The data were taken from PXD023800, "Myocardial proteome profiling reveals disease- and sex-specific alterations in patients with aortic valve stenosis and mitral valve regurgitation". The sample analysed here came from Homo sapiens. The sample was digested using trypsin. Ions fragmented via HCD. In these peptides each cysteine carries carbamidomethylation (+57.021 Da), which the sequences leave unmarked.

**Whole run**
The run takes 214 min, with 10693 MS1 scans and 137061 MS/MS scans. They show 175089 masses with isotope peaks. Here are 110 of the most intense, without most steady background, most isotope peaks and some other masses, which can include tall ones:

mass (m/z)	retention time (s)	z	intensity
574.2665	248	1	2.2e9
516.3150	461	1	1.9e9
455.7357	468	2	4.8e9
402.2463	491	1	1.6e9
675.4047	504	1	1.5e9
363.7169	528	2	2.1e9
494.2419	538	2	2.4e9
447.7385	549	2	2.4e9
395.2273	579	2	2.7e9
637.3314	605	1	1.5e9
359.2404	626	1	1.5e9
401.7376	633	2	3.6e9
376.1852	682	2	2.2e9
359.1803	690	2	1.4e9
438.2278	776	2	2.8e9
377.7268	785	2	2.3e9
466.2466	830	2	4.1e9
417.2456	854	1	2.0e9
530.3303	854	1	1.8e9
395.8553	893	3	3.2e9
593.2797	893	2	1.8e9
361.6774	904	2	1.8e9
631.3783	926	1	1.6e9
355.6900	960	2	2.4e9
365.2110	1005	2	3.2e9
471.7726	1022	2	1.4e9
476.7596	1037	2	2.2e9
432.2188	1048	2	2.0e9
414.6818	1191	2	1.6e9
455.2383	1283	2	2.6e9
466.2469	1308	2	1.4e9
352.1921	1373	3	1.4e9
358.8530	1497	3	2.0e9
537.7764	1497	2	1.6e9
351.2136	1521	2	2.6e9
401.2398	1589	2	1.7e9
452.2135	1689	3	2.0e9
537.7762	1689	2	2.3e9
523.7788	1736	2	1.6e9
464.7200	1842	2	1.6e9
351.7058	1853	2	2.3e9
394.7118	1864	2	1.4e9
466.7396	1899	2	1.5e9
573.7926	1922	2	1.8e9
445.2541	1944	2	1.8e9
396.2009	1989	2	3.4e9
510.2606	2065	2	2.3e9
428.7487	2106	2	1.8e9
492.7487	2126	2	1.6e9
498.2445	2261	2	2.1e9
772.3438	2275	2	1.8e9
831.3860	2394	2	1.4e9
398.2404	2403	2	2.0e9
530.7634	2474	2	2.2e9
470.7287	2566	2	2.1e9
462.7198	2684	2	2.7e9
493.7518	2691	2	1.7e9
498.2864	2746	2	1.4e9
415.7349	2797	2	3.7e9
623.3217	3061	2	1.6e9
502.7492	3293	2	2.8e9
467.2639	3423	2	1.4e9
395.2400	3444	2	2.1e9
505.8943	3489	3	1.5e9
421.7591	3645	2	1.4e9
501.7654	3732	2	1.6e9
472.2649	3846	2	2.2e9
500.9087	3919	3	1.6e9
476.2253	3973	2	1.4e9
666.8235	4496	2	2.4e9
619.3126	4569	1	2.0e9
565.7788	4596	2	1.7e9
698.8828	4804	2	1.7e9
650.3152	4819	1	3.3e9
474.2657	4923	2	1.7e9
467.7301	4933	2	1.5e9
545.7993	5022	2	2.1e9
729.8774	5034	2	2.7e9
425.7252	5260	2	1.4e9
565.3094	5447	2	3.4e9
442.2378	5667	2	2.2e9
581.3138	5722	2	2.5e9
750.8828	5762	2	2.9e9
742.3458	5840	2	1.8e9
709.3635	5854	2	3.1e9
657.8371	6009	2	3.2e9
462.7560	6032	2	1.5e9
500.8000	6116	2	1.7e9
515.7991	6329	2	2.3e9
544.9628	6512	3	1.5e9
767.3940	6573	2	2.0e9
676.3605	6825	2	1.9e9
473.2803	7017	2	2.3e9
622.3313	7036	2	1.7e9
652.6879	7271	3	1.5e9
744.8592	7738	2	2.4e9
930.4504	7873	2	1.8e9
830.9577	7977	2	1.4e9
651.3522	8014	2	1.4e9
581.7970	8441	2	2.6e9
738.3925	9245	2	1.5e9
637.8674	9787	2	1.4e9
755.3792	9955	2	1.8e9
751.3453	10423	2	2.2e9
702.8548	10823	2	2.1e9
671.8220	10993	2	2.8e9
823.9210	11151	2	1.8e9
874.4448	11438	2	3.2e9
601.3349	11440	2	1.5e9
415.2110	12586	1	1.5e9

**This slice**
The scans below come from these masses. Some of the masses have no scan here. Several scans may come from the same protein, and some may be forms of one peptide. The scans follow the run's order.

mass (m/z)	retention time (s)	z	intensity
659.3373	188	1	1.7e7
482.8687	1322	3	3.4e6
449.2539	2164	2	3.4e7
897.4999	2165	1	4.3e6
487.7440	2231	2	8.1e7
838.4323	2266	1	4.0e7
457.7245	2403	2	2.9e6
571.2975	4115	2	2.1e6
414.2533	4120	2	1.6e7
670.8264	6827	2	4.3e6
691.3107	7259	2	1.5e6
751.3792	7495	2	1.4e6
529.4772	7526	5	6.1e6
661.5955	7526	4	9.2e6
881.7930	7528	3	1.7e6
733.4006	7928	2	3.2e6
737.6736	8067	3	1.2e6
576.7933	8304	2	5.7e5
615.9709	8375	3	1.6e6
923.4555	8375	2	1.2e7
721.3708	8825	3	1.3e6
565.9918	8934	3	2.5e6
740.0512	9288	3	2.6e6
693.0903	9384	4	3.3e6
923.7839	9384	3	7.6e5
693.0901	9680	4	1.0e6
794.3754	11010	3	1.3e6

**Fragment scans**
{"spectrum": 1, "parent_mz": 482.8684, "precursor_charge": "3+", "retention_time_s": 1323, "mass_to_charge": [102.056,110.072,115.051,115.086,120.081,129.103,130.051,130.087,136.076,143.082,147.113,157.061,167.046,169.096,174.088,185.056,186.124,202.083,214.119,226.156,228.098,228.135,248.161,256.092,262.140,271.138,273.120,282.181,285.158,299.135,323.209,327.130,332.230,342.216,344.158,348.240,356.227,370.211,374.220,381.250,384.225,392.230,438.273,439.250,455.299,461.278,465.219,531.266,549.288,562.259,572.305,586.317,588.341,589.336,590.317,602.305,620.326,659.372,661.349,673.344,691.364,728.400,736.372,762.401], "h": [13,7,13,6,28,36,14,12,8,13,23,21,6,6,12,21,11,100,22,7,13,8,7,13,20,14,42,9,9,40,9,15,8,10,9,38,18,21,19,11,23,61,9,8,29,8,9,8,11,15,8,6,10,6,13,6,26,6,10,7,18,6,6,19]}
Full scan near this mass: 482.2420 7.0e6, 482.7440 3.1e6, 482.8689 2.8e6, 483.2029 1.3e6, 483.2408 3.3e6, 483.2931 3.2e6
Putative peptide: unidentified

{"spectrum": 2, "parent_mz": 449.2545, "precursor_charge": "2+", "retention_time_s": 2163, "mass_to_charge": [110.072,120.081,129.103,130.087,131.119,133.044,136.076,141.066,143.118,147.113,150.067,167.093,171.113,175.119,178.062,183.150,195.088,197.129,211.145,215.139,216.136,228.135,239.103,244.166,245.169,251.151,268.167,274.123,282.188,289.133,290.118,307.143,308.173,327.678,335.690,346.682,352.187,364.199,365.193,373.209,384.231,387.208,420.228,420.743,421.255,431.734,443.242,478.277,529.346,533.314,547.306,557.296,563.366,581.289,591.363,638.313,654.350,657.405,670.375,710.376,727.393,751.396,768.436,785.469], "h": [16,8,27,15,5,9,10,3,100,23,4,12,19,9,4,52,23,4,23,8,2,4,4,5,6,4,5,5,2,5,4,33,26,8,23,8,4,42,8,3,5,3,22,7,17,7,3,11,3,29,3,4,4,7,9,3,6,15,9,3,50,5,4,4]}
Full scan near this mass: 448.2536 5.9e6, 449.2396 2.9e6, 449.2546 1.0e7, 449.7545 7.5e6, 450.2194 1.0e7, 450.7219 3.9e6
Putative peptide: GIGHLLCK
Confidence: 99%
From: D-glutamate cyclase, mitochondrial (DGLUCY, Q7Z3D6)
Fragment ions: 143.12 (a2); 727.39 (y6); 364.20 (y6(2+)); 307.14 (y2); 533.31 (y4); 129.10 (y1-H2O); 308.17 (int(IGH)); 335.69 (y5(2+)); 195.09 (int(GH)); 147.11 (y1); 420.23 (y3); 171.11 (b2); 421.26 (int(IGHL)); 110.07 (immonium H); 130.09 (y1-NH3); 167.09 (int(GH-CO)); 478.28 (b5); 591.36 (b6); 133.04 (immonium C(cam)); 670.38 (y5); 365.19 (b4); 420.74 (y7(2+)); 274.12 (int(LC)); 289.13 (y2-H2O); 751.40 (b7); 290.12 (y2-NH3); 563.37 (a6); 251.15 (int(HL)); 228.14 (b3); 387.21 (int(LLC)); 710.38 (y6-NH3)

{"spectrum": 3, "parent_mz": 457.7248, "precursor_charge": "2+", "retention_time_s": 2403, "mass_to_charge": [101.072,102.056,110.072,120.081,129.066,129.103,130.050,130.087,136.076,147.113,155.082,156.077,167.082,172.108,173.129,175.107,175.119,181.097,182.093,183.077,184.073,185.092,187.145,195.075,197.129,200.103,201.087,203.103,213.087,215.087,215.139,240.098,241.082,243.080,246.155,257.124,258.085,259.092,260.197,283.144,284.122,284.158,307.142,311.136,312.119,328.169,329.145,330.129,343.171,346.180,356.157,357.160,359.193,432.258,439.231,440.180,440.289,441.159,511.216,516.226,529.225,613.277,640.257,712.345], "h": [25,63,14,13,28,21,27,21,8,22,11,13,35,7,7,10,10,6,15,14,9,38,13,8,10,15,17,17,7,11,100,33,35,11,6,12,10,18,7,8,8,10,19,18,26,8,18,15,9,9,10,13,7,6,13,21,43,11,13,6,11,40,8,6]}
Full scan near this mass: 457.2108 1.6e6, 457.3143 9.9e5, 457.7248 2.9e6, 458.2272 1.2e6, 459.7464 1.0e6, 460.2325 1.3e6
Putative peptide: TTVPCVTH
Confidence: 99%
From: D-glutamate cyclase, mitochondrial (DGLUCY, Q7Z3D6)
Fragment ions: 613.28 (y5); 185.09 (b2-H2O); 307.14 (y5(2+)); 203.10 (b2); 110.07 (immonium H); 156.08 (y1); 257.12 (y2); 284.16 (b3-H2O); 175.11 (a2); 712.35 (y6); 516.23 (y4)

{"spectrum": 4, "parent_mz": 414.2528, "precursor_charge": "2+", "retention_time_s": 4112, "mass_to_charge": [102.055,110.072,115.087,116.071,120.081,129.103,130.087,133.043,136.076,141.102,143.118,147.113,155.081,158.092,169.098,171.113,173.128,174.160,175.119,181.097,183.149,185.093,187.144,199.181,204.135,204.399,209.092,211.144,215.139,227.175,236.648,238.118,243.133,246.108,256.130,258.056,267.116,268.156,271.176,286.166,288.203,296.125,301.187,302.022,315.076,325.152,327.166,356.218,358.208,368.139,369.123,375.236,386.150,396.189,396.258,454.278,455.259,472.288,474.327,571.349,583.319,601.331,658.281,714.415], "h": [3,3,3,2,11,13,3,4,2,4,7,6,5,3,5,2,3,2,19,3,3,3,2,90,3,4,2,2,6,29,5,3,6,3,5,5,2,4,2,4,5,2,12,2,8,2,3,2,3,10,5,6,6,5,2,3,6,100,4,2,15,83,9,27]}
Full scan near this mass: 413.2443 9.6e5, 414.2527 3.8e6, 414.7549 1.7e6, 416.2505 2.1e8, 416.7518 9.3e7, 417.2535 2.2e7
Putative peptide: unassigned

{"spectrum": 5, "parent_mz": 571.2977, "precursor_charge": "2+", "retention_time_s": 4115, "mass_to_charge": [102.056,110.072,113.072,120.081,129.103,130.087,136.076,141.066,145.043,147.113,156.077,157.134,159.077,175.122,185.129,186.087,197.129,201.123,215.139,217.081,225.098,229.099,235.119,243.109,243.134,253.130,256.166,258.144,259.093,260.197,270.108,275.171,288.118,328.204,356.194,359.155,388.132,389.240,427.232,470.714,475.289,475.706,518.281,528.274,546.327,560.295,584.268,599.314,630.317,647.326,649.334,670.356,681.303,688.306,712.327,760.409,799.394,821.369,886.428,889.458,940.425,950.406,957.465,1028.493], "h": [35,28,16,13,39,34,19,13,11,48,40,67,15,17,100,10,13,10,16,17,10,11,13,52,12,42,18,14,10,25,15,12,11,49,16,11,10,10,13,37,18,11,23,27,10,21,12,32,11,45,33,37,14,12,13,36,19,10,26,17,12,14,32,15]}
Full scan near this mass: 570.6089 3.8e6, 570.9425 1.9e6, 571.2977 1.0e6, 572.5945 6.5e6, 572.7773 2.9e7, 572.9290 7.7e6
Putative peptide: LAASEAATAISH
Confidence: 99%
From: Short-chain specific acyl-CoA dehydrogenase, mitochondrial (ACADS, P16219)
Fragment ions: 185.13 (b2); 157.13 (a2); 243.11 (y2); 156.08 (y1); 670.36 (y7); 102.06 (immonium E); 957.47 (y10); 599.31 (y6); 110.07 (immonium H); 528.27 (y5); 886.43 (y9); 799.39 (y8); 256.17 (b3); 356.19 (y3); 1028.49 (y11); 270.11 (int(ASE-H2O)); 427.23 (y4); 359.16 (int(AASE)); 288.12 (int(ASE)); 225.10 (y2-H2O)

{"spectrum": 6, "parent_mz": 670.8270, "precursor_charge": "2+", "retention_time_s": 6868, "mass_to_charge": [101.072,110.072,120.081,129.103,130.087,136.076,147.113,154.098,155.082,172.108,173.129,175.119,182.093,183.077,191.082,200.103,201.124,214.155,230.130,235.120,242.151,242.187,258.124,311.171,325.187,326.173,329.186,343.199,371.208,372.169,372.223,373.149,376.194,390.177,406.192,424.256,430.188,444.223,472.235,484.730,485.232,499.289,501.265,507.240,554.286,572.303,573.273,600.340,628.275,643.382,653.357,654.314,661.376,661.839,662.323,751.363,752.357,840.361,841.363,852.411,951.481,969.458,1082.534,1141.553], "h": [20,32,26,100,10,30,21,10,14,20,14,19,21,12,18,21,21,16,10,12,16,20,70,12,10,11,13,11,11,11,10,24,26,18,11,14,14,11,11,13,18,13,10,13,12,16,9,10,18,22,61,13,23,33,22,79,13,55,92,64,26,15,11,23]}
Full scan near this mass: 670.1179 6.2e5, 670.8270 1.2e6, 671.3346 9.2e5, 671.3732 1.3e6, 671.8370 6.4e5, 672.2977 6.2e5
Putative peptide: QAW[Trp->Kynurenin]VTPFTSGDK
Confidence: 90%
From: Short-chain specific acyl-CoA dehydrogenase, mitochondrial (ACADS, P16219)
Fragment ions: 129.10 (y1-H2O); 751.36 (y7); 852.41 (y8); 951.48 (y9); 120.08 (immonium F); 373.15 (b3-NH3); 1141.55 (y10); 147.11 (y1); 182.09 (b2-H2O); 200.10 (b2); 172.11 (a2); 101.07 (a1); 390.18 (b3); 654.31 (y6); 507.24 (y5); 183.08 (b2-NH3); 406.19 (y4); 372.17 (b3-H2O); 130.09 (y1-NH3); 573.27 (b5-NH3)

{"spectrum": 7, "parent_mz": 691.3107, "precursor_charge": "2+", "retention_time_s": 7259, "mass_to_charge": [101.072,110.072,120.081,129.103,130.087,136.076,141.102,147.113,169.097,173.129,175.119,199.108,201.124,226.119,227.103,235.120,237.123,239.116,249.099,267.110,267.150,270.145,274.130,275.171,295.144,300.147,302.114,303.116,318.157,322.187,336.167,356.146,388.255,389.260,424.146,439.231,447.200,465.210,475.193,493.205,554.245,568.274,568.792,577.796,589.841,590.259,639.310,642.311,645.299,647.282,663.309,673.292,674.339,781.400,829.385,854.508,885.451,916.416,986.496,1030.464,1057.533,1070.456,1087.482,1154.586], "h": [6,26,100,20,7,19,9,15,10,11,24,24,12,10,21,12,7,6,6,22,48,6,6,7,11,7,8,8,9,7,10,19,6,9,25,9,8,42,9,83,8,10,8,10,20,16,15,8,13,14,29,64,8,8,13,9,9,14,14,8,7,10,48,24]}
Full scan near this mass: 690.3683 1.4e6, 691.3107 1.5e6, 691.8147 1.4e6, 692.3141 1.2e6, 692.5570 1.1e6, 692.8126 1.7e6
Putative peptide: FFGNSW[Trp->Kynurenin]AETYR
Confidence: 90%
From: Aflatoxin B1 aldehyde reductase member 2 (AKR7A2, O43488)
Fragment ions: 120.08 (immonium F); 267.15 (a2); 1087.48 (y9); 175.12 (y1); 136.08 (immonium Y); 639.31 (y5); 916.42 (y7); 829.39 (y6); 295.14 (b2); 1070.46 (y9-NH3); 568.27 (y4); 439.23 (y3); 1030.46 (y8)

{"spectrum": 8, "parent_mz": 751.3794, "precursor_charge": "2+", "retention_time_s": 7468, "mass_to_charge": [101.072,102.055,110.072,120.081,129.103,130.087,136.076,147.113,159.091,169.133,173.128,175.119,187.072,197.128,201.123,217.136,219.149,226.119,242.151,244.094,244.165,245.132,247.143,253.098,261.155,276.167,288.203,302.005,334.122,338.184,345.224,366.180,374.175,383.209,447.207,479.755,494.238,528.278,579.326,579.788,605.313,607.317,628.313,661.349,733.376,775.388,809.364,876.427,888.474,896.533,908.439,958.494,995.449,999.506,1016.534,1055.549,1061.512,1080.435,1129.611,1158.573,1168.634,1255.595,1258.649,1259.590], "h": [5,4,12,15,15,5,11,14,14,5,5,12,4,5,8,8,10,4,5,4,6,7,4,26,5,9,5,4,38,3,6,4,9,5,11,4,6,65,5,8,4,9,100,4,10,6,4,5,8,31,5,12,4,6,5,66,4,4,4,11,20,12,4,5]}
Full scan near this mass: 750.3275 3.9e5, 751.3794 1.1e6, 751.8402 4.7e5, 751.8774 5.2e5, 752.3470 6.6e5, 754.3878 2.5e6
Putative peptide: WM[Oxidation]LPPQGAISETR
Confidence: 98%
From: D-glutamate cyclase, mitochondrial (DGLUCY, Q7Z3D6)
Fragment ions: 1055.55 (y10); 528.28 (y10(2+)); 334.12 (b2); 1168.63 (y11); 159.09 (immonium W); 958.49 (y9); 175.12 (y1); 447.21 (b3); 276.17 (y2); 383.21 (b3-CH4SO); 101.07 (immonium Q); 242.15 (int(GAI)); 809.36 (b7-NH3); 479.76 (y9(2+)); 102.06 (immonium E)

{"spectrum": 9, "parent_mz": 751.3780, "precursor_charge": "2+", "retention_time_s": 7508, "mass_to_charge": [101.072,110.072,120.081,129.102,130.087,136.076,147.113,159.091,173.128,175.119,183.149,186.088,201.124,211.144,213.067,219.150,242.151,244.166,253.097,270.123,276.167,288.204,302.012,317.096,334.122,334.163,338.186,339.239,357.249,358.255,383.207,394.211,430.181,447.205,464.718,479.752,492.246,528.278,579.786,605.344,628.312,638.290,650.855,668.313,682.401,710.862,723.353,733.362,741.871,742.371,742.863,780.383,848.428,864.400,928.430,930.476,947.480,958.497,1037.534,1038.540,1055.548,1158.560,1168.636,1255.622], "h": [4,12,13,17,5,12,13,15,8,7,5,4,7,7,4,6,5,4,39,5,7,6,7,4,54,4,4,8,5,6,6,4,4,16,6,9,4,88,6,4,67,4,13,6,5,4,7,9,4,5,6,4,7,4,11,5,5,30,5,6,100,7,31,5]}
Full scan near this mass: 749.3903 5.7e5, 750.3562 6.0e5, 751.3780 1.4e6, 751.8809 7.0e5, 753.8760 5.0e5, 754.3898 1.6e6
Same precursor as scan 8. The peaks in common include that scan's b3, y1, y2, y9, y9(2+), y10, y10(2+) and y11.
Putative peptide: WM[Oxidation]LPPQGAISETR
Confidence: 99%
From: D-glutamate cyclase, mitochondrial (DGLUCY, Q7Z3D6)
Fragment ions: 1055.55 (y10); 528.28 (y10(2+)); 334.12 (b2); 1168.64 (y11); 958.50 (y9); 447.21 (b3); 159.09 (immonium W); 479.75 (y9(2+)); 173.13 (int(IS-CO)); 211.14 (int(LP)); 175.12 (y1); 201.12 (int(IS)); 276.17 (y2); 742.86 (p-NH3(2+)); 383.21 (b3-CH4SO); 242.15 (int(GAI)); 270.12 (b2-CH4SO); 183.15 (int(LP-CO)); 742.37 (p-H2O(2+)); 1037.53 (y10-H2O); 492.25 (y4); 101.07 (immonium Q); 186.09 (int(QG))

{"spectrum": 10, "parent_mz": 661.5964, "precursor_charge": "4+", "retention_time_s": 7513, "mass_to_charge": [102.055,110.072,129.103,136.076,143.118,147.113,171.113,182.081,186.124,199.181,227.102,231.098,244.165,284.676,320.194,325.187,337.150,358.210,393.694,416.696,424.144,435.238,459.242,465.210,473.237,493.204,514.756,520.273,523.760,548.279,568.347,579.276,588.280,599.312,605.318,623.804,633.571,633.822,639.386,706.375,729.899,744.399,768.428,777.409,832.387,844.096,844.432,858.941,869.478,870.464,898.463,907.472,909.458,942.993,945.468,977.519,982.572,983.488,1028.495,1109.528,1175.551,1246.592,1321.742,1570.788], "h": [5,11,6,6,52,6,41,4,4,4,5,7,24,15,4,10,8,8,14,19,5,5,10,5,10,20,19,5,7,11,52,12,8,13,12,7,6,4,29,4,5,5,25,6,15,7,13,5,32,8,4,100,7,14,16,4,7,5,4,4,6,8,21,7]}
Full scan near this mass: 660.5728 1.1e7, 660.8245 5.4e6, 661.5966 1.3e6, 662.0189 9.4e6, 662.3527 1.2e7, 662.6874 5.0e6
Putative peptide: IPEVHHISQDPLHYSIASVSASQK
Confidence: 90%
From: D-glutamate cyclase, mitochondrial (DGLUCY, Q7Z3D6)
Fragment ions: 844.43 (y23(3+) M+1); 110.07 (immonium H); 844.10 (y23(3+)); 909.46 (y17(2+)); 129.10 (y1-H2O); 136.08 (immonium Y); 777.41 (y8); 147.11 (y1); 520.27 (y5); 102.06 (immonium E); 744.40 (y14(2+)); 706.38 (y7); 977.52 (y10)

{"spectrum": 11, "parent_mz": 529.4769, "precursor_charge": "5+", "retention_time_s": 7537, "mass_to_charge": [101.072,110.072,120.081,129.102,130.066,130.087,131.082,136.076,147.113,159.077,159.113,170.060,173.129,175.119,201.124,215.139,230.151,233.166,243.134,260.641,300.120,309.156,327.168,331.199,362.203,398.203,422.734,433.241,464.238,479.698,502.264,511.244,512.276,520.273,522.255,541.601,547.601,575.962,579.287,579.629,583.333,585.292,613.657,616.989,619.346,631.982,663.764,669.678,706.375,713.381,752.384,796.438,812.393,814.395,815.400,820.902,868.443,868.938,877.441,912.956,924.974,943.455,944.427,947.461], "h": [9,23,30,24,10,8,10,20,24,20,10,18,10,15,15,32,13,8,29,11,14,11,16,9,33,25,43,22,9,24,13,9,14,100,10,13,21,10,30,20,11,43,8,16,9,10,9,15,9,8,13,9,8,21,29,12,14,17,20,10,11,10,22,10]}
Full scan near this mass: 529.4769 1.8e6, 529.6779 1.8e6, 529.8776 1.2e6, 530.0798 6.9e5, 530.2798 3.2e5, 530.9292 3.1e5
The same neutral mass as scan 10, at another charge and at about the same time. Recurring here: that scan's y1, y5 and y7.
Putative peptide: IPEVHHISQDPLHYSIASVSASQK
Confidence: 90%
From: D-glutamate cyclase, mitochondrial (DGLUCY, Q7Z3D6)
Fragment ions: 520.27 (y5); 585.29 (b15(3+)); 362.20 (y3); 129.10 (y1-H2O); 147.11 (y1); 110.07 (immonium H); 433.24 (y4); 877.44 (b15(2+)); 136.08 (immonium Y); 868.94 (b15-NH3(2+)); 868.44 (b15-H2O(2+)); 512.28 (b9-H2O(2+)); 752.38 (b13(2+)); 502.26 (y5-H2O); 260.64 (y5(2+)); 924.97 (b16-H2O(2+)); 706.38 (y7); 619.35 (y6); 101.07 (immonium Q); 713.38 (b6); 130.09 (y1-NH3)

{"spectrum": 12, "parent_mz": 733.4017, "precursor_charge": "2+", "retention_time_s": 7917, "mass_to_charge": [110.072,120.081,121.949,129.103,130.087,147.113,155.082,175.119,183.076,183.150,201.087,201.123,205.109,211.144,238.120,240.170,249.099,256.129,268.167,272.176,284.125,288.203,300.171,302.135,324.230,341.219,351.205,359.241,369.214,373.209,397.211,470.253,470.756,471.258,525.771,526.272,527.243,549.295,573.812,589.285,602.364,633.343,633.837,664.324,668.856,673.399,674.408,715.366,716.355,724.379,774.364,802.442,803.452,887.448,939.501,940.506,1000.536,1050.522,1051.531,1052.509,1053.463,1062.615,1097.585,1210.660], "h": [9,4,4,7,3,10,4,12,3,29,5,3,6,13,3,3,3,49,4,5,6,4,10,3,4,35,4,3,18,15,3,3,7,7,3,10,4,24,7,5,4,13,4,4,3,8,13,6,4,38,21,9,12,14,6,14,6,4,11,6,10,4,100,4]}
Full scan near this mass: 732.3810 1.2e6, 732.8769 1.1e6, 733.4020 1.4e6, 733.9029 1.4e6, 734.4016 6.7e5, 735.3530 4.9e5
Putative peptide: TGPLPLLGQSEPEK
Confidence: 99%
From: D-glutamate cyclase, mitochondrial (DGLUCY, Q7Z3D6)
Fragment ions: 1097.59 (y10); 256.13 (b3); 341.22 (a4); 183.15 (int(PL-CO)); 549.30 (y10(2+)); 774.36 (y7); 369.21 (b4); 373.21 (y3); 887.45 (y8); 211.14 (int(PL)); 147.11 (y1); 129.10 (y1-H2O); 1000.54 (y9); 589.29 (y5); 1210.66 (y11); 155.08 (int(GP)); 351.21 (b4-H2O); 324.23 (int(LPL)); 268.17 (int(GPL)); 238.12 (b3-H2O); 130.09 (y1-NH3)

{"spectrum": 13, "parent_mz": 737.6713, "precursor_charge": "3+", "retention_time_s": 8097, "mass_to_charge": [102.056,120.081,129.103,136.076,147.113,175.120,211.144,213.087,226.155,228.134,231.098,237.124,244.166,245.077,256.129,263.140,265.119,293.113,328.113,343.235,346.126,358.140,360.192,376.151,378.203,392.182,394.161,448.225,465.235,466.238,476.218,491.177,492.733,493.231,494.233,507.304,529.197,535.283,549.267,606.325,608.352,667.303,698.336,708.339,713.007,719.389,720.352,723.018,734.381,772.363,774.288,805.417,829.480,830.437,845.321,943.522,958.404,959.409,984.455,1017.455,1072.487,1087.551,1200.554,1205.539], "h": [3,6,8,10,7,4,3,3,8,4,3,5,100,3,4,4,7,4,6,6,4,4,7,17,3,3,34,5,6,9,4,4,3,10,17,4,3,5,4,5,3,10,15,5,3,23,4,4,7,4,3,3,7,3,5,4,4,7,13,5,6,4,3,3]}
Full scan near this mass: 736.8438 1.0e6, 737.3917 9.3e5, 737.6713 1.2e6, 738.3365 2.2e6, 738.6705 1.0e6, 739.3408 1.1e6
Putative peptide: IGCFALSEPGN[Deamidated]GSDAGAASTTAR
Confidence: 75%
Lower-ranked matches: another sequence or form [25%]
From: Short-chain specific acyl-CoA dehydrogenase, mitochondrial (ACADS, P16219), if the peptide is right
Fragment ions: 667.30 (y15(2+)); 734.38 (y8); 120.08 (immonium F); 606.33 (y6); 535.28 (y5); 175.12 (y1); 102.06 (immonium E); 805.42 (y9)

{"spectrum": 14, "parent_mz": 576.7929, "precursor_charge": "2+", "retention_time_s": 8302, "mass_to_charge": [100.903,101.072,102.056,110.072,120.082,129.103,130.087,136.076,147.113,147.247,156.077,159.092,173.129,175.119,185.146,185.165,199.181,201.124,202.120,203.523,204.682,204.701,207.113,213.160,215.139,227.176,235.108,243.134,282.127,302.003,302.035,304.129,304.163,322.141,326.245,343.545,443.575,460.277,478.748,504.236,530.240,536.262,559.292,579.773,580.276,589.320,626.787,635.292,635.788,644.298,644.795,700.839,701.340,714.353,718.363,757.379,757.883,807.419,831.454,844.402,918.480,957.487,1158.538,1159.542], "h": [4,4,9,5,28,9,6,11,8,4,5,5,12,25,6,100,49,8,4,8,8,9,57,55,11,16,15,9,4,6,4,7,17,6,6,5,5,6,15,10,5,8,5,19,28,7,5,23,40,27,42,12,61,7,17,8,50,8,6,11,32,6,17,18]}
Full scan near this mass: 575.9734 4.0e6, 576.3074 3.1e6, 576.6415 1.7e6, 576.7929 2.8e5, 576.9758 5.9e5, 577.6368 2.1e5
Putative peptide: SFSLEEALEK
Confidence: 99%
From: D-glutamate cyclase, mitochondrial (DGLUCY, Q7Z3D6)
Fragment ions: 701.34 (y6-NH3); 207.11 (a2); 918.48 (y8); 120.08 (immonium F); 718.36 (y6); 235.11 (b2); 129.10 (y1-H2O); 102.06 (immonium E); 147.11 (y1); 304.13 (b3-H2O); 589.32 (y5); 831.45 (y7); 322.14 (b3); 460.28 (y4); 130.09 (y1-NH3)

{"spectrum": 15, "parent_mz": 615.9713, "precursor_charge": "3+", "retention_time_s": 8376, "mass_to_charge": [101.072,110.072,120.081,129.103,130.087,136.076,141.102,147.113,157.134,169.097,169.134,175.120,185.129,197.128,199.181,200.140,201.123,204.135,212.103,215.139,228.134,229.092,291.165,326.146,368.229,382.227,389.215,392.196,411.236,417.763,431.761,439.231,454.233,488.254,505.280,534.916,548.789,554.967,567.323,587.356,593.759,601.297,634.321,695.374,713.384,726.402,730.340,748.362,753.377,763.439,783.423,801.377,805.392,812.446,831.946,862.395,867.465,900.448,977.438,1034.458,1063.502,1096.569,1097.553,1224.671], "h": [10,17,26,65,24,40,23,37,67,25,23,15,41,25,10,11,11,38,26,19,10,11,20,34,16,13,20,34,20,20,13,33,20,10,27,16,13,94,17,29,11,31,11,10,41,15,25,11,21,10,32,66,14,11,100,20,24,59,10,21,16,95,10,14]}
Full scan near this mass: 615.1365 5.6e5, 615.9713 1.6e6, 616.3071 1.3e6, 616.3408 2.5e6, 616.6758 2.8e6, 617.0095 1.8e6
Putative peptide: IPGISSTGVGDGGNELGMGK
Confidence: 99%
From: D-glutamate cyclase, mitochondrial (DGLUCY, Q7Z3D6)
Fragment ions: 129.10 (y1-H2O); 713.38 (b8); 204.14 (y2); 147.11 (y1); 392.20 (y4); 505.28 (y5); 130.09 (y1-NH3); 1034.46 (y11); 805.39 (y8); 748.36 (y7); 812.45 (b9); 634.32 (y6); 488.25 (y5-NH3); 695.37 (b8-H2O); 977.44 (y10)

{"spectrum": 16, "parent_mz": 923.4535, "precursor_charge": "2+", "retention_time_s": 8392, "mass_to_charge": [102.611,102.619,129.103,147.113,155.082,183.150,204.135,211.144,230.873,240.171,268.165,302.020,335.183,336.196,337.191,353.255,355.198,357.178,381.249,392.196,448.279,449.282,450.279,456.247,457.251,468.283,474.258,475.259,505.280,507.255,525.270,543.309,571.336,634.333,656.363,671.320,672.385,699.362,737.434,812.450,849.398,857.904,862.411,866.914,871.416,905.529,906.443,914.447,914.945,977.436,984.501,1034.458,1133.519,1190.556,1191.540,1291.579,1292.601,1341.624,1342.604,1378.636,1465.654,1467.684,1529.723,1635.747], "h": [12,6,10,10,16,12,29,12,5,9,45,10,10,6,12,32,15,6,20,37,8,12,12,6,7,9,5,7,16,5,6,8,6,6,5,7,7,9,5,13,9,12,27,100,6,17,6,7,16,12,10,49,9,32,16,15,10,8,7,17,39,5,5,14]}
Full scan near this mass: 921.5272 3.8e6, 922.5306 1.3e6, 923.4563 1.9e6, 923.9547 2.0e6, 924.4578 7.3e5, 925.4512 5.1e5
Same neutral mass as scan 15, at another charge and at about the same time. The peaks in common include that scan's b9, y1, y2, y4, y5, y10 and y11.
Putative peptide: IPGISSTGVGDGGNELGMGK
Confidence: 99%
From: D-glutamate cyclase, mitochondrial (DGLUCY, Q7Z3D6)
Fragment ions: 866.91 (y19(2+)); 1034.46 (y11); 268.17 (b3); 1465.65 (y16); 392.20 (y4); 353.26 (a4); 1190.56 (y13); 204.14 (y2); 862.41 (y9); 381.25 (b4); 1378.64 (y15); 155.08 (int(PG)); 505.28 (y5); 914.95 (p-NH3(2+)); 355.20 (int(PGIS)); 1291.58 (y14); 1635.75 (y18); 812.45 (b9); 211.14 (b2); 183.15 (a2); 977.44 (y10); 857.90 (y19-H2O(2+)); 147.11 (y1); 129.10 (y1-H2O); 984.50 (b11); 1133.52 (y12); 468.28 (b5); 240.17 (a3); 1341.62 (b15); 914.45 (p-H2O(2+)); 357.18 (int(NEL)); 656.36 (b7)

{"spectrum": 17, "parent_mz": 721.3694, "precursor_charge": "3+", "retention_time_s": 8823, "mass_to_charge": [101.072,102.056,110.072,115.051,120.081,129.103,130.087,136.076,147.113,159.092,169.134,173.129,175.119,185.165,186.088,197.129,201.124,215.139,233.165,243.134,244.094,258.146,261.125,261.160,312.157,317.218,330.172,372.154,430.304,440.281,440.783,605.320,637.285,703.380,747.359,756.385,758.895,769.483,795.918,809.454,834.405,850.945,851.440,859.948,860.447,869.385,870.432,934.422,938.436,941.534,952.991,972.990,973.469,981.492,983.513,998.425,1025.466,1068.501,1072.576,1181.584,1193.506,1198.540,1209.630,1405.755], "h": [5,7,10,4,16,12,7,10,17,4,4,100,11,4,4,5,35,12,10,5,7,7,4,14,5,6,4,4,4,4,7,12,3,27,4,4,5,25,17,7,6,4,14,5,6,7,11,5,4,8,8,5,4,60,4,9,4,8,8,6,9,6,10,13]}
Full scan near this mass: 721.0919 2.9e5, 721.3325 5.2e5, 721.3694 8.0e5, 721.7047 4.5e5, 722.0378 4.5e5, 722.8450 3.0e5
Putative peptide: SLGGEQGQPVHMGDPELLGIK
Confidence: 99%
From: D-glutamate cyclase, mitochondrial (DGLUCY, Q7Z3D6)
Fragment ions: 173.13 (a2); 981.49 (y19(2+)); 201.12 (b2); 703.38 (y13(2+)); 769.48 (y7); 795.92 (y15(2+)); 147.11 (y1); 851.44 (y16-NH3(2+)); 1405.76 (y13); 215.14 (int(EL-CO)); 605.32 (y11(2+)); 129.10 (y1-H2O); 1209.63 (y11); 110.07 (immonium H); 952.99 (y18(2+)); 1072.58 (y10); 941.53 (y9); 130.09 (y1-NH3); 102.06 (immonium E); 258.15 (b3); 244.09 (int(GGE)); 860.45 (y16(2+) M+1); 317.22 (y3); 101.07 (immonium Q); 243.13 (int(EL)); 859.95 (y16(2+)); 758.90 (y14-NH3(2+)); 197.13 (int(PV)); 115.05 (int(GG)); 850.95 (y16-H2O(2+)); 186.09 (int(QG)); 372.15 (int(GGEQ)); 169.13 (int(PV-CO)); 430.30 (y4)

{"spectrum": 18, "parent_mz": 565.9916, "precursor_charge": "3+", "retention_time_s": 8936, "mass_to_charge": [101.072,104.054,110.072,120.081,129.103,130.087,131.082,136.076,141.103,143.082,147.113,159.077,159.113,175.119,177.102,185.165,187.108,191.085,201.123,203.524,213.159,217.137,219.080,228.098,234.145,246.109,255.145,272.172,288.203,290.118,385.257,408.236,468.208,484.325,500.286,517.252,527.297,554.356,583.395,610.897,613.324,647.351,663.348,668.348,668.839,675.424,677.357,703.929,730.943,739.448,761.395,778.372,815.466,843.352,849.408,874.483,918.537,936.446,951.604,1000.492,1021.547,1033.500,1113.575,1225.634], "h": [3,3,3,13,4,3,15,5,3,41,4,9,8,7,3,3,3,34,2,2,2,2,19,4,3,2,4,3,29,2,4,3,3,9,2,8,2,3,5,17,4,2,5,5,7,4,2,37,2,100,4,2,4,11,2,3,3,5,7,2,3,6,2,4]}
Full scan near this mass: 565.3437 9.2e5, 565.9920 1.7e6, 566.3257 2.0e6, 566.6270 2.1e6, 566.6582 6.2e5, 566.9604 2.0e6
Putative peptide: SMAGELRPASLVVLPR
Confidence: 99%
From: D-glutamate cyclase, mitochondrial (DGLUCY, Q7Z3D6)
Fragment ions: 739.45 (y14(2+)); 703.93 (y13(2+)); 191.09 (a2); 219.08 (b2); 610.90 (y11(2+)); 131.08 (int(AS-CO)); 159.08 (int(AS)); 484.33 (y4); 951.60 (y9); 175.12 (y1); 583.40 (y5); 675.42 (y12(2+)); 385.26 (y3); 255.15 (y2-NH3); 272.17 (y2); 104.05 (immonium M); 185.17 (int(LV-CO)); 554.36 (y10(2+)); 201.12 (int(SL)); 647.35 (b13-H2O(2+)); 290.12 (b3); 213.16 (int(LV)); 1113.58 (b11); 1000.49 (b10)

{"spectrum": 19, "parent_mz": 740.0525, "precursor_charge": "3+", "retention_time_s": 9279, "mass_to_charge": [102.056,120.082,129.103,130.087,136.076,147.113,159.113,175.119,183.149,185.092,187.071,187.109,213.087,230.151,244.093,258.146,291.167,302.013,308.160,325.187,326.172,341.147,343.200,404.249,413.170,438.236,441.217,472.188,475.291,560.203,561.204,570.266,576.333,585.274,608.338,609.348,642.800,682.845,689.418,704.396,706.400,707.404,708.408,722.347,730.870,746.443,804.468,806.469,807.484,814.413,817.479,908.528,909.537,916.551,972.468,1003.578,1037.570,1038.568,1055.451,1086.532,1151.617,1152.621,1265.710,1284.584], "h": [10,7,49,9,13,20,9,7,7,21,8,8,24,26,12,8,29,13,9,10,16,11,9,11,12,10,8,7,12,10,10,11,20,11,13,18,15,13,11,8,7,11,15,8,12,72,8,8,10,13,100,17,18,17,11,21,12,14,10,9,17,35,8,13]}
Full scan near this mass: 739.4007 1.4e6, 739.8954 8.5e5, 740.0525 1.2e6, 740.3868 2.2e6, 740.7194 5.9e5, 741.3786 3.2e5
Putative peptide: TKPQDMISAGGESVAGITAISGK
Confidence: 99%
From: Calpastatin (CAST, P20810)
Fragment ions: 817.48 (y9); 746.44 (y8); 129.10 (y1-H2O); 291.17 (y3); 230.15 (b2); 1003.58 (y11); 576.33 (y6); 147.11 (y1); 916.55 (y10); 642.80 (b13-H2O(2+)); 814.41 (b7); 1284.58 (b13-H2O); 475.29 (y5); 244.09 (int(QD)); 585.27 (int(PQDMI)); 404.25 (y4); 972.47 (b9); 341.15 (int(PQD)); 689.42 (y7); 438.24 (b4-NH3); 102.06 (immonium E); 343.20 (int(AGIT)); 130.09 (y1-NH3); 1086.53 (b11); 187.07 (int(GE)); 187.11 (y2-NH3); 258.15 (int(SVA)); 472.19 (int(PQDM))

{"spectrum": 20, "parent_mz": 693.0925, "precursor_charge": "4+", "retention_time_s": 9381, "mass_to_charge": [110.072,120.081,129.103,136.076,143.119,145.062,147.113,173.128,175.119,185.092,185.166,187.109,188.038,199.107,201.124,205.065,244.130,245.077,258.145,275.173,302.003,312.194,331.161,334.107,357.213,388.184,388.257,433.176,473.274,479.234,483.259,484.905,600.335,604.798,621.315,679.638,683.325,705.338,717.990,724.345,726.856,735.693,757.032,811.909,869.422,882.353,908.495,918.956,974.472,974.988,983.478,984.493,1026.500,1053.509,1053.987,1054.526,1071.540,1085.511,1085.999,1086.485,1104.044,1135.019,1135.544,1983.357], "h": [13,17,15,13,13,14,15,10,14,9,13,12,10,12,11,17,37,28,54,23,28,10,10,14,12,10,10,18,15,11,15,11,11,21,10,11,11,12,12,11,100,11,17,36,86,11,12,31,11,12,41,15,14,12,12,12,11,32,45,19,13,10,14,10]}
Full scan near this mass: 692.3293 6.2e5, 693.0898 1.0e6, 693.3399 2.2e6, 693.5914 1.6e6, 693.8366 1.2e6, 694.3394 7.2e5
Putative peptide: SGVSGIVGM[Oxidation]EVDGLPFHNTHAEMIQK
Confidence: 99%
From: D-glutamate cyclase, mitochondrial (DGLUCY, Q7Z3D6)
Fragment ions: 726.86 (y12(2+)); 869.42 (y15(2+)); 258.15 (y2-NH3); 983.48 (y17(2+)); 244.13 (b3); 811.91 (y14(2+)); 1085.51 (y19(2+)); 918.96 (y16(2+)); 275.17 (y2); 604.80 (y10(2+)); 433.18 (int(VGM[Oxidation]E)); 205.07 (int(GM[Oxidation])); 757.03 (y20(3+)); 120.08 (immonium F); 147.11 (y1); 129.10 (y1-H2O); 483.26 (b6-H2O); 145.06 (b2); 334.11 (int(GM[Oxidation]E)); 110.07 (immonium H); 357.21 (int(VSGI)); 1053.51 (y9-H2O); 187.11 (int(VS)); 484.91 (y12(3+)); 974.47 (y17-H2O(2+)); 1071.54 (y9); 600.34 (b7); 388.18 (b5); 331.16 (b4); 388.26 (y3)

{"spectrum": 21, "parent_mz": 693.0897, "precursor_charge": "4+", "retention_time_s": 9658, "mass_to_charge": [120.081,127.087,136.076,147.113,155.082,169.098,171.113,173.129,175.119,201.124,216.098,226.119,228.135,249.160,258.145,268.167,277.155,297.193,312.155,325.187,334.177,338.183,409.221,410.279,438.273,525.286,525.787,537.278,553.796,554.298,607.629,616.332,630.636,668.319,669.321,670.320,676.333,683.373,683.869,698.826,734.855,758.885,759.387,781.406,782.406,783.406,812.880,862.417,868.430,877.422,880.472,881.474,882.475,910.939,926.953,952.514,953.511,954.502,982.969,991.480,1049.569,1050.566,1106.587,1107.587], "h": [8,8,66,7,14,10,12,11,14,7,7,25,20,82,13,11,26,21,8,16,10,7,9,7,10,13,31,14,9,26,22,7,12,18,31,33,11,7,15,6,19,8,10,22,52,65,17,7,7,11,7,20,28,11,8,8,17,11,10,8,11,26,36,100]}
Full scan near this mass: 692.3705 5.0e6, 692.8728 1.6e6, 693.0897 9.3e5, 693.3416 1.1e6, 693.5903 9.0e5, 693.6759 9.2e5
Putative peptide: SGVSGIVGMEVDGLPFHNTHAEM[Oxidation]IQK
Confidence: 60%
Lower-ranked matches: another sequence or form [40%]
From: D-glutamate cyclase, mitochondrial (DGLUCY, Q7Z3D6), if the peptide is right
Fragment ions: 226.12 (b3-H2O); 734.86 (y12(2+)); 258.15 (y2-NH3); 877.42 (y15(2+)); 982.97 (y17-NH3(2+)); 991.48 (y17(2+)); 120.08 (immonium F); 926.95 (y16(2+)); 147.11 (y1)

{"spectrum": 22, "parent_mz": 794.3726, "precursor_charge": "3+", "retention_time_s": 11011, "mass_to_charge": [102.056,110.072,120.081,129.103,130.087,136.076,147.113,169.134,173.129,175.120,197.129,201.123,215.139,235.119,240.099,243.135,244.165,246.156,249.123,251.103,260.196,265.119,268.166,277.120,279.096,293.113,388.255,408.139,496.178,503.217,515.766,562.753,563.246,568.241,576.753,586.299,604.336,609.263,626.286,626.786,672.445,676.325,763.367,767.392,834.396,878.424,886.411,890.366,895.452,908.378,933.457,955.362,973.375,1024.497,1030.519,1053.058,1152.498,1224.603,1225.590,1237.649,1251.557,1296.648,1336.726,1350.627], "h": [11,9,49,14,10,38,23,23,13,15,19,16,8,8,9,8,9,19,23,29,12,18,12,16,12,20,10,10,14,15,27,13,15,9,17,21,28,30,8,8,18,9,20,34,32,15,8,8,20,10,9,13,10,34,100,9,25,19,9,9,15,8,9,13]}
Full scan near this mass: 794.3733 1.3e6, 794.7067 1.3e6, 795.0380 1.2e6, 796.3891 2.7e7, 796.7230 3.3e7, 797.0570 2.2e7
Putative peptide: YEFGACTGSLASLEQYSEQLK
Confidence: 99%
From: D-glutamate cyclase, mitochondrial (DGLUCY, Q7Z3D6)
Fragment ions: 120.08 (immonium F); 136.08 (immonium Y); 767.39 (y6); 1024.50 (y8); 604.34 (y5); 147.11 (y1); 293.11 (b2); 895.45 (y7); 1224.60 (y10); 265.12 (a2); 878.42 (y7-NH3); 129.10 (y1-H2O); 955.36 (b9-H2O); 260.20 (y2); 102.06 (immonium E); 130.09 (y1-NH3); 973.38 (b9); 388.26 (y3); 568.24 (b5)

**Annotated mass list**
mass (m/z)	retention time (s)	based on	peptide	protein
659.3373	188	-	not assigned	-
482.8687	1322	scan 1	not assigned	-
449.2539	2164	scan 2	GIGHLLCK	DGLUCY
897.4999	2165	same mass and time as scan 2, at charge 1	GIGHLLCK	DGLUCY
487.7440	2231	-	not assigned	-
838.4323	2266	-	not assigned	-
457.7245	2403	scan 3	TTVPCVTH	DGLUCY
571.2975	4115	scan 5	LAASEAATAISH	ACADS
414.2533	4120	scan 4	not assigned	-
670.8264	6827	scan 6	QAW[Trp->Kynurenin]VTPFTSGDK	ACADS
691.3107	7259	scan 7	FFGNSW[Trp->Kynurenin]AETYR	AKR7A2
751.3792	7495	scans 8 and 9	WM[Oxidation]LPPQGAISETR	DGLUCY
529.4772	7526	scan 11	IPEVHHISQDPLHYSIASVSASQK	DGLUCY
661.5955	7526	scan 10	IPEVHHISQDPLHYSIASVSASQK	DGLUCY
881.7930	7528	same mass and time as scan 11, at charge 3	IPEVHHISQDPLHYSIASVSASQK	DGLUCY
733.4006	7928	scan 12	TGPLPLLGQSEPEK	DGLUCY
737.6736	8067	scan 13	IGCFALSEPGN[Deamidated]GSDAGAASTTAR (uncertain)	ACADS, if the peptide is right
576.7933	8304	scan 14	SFSLEEALEK	DGLUCY
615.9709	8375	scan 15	IPGISSTGVGDGGNELGMGK	DGLUCY
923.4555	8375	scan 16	IPGISSTGVGDGGNELGMGK	DGLUCY
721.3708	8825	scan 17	SLGGEQGQPVHMGDPELLGIK	DGLUCY
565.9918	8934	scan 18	SMAGELRPASLVVLPR	DGLUCY
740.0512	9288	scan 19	TKPQDMISAGGESVAGITAISGK	CAST
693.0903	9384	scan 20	SGVSGIVGM[Oxidation]EVDGLPFHNTHAEMIQK	DGLUCY
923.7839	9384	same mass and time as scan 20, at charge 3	SGVSGIVGM[Oxidation]EVDGLPFHNTHAEMIQK	DGLUCY
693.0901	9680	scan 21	SGVSGIVGMEVDGLPFHNTHAEM[Oxidation]IQK (uncertain)	DGLUCY, if the peptide is right
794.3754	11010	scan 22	YEFGACTGSLASLEQYSEQLK	DGLUCY

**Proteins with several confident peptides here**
- Scans 2, 3, 8, 9, 10, 11, 12, 14, 15, 16, 17, 18, 20 and 22: 11 peptides of D-glutamate cyclase, mitochondrial (DGLUCY, Q7Z3D6). These scans cover residues 31-46, 60-86, 95-115, 125-134, 148-155, 183-203, 271-294, 310-317, 470-489 and 582-607 of its 616 residues. Scan 21 may belong here too.
- Scans 5 and 6: 2 peptides of Short-chain specific acyl-CoA dehydrogenase, mitochondrial (ACADS, P16219). These scans cover residues 137-148 and 350-361 of its 412 residues. Scan 13 may belong here too.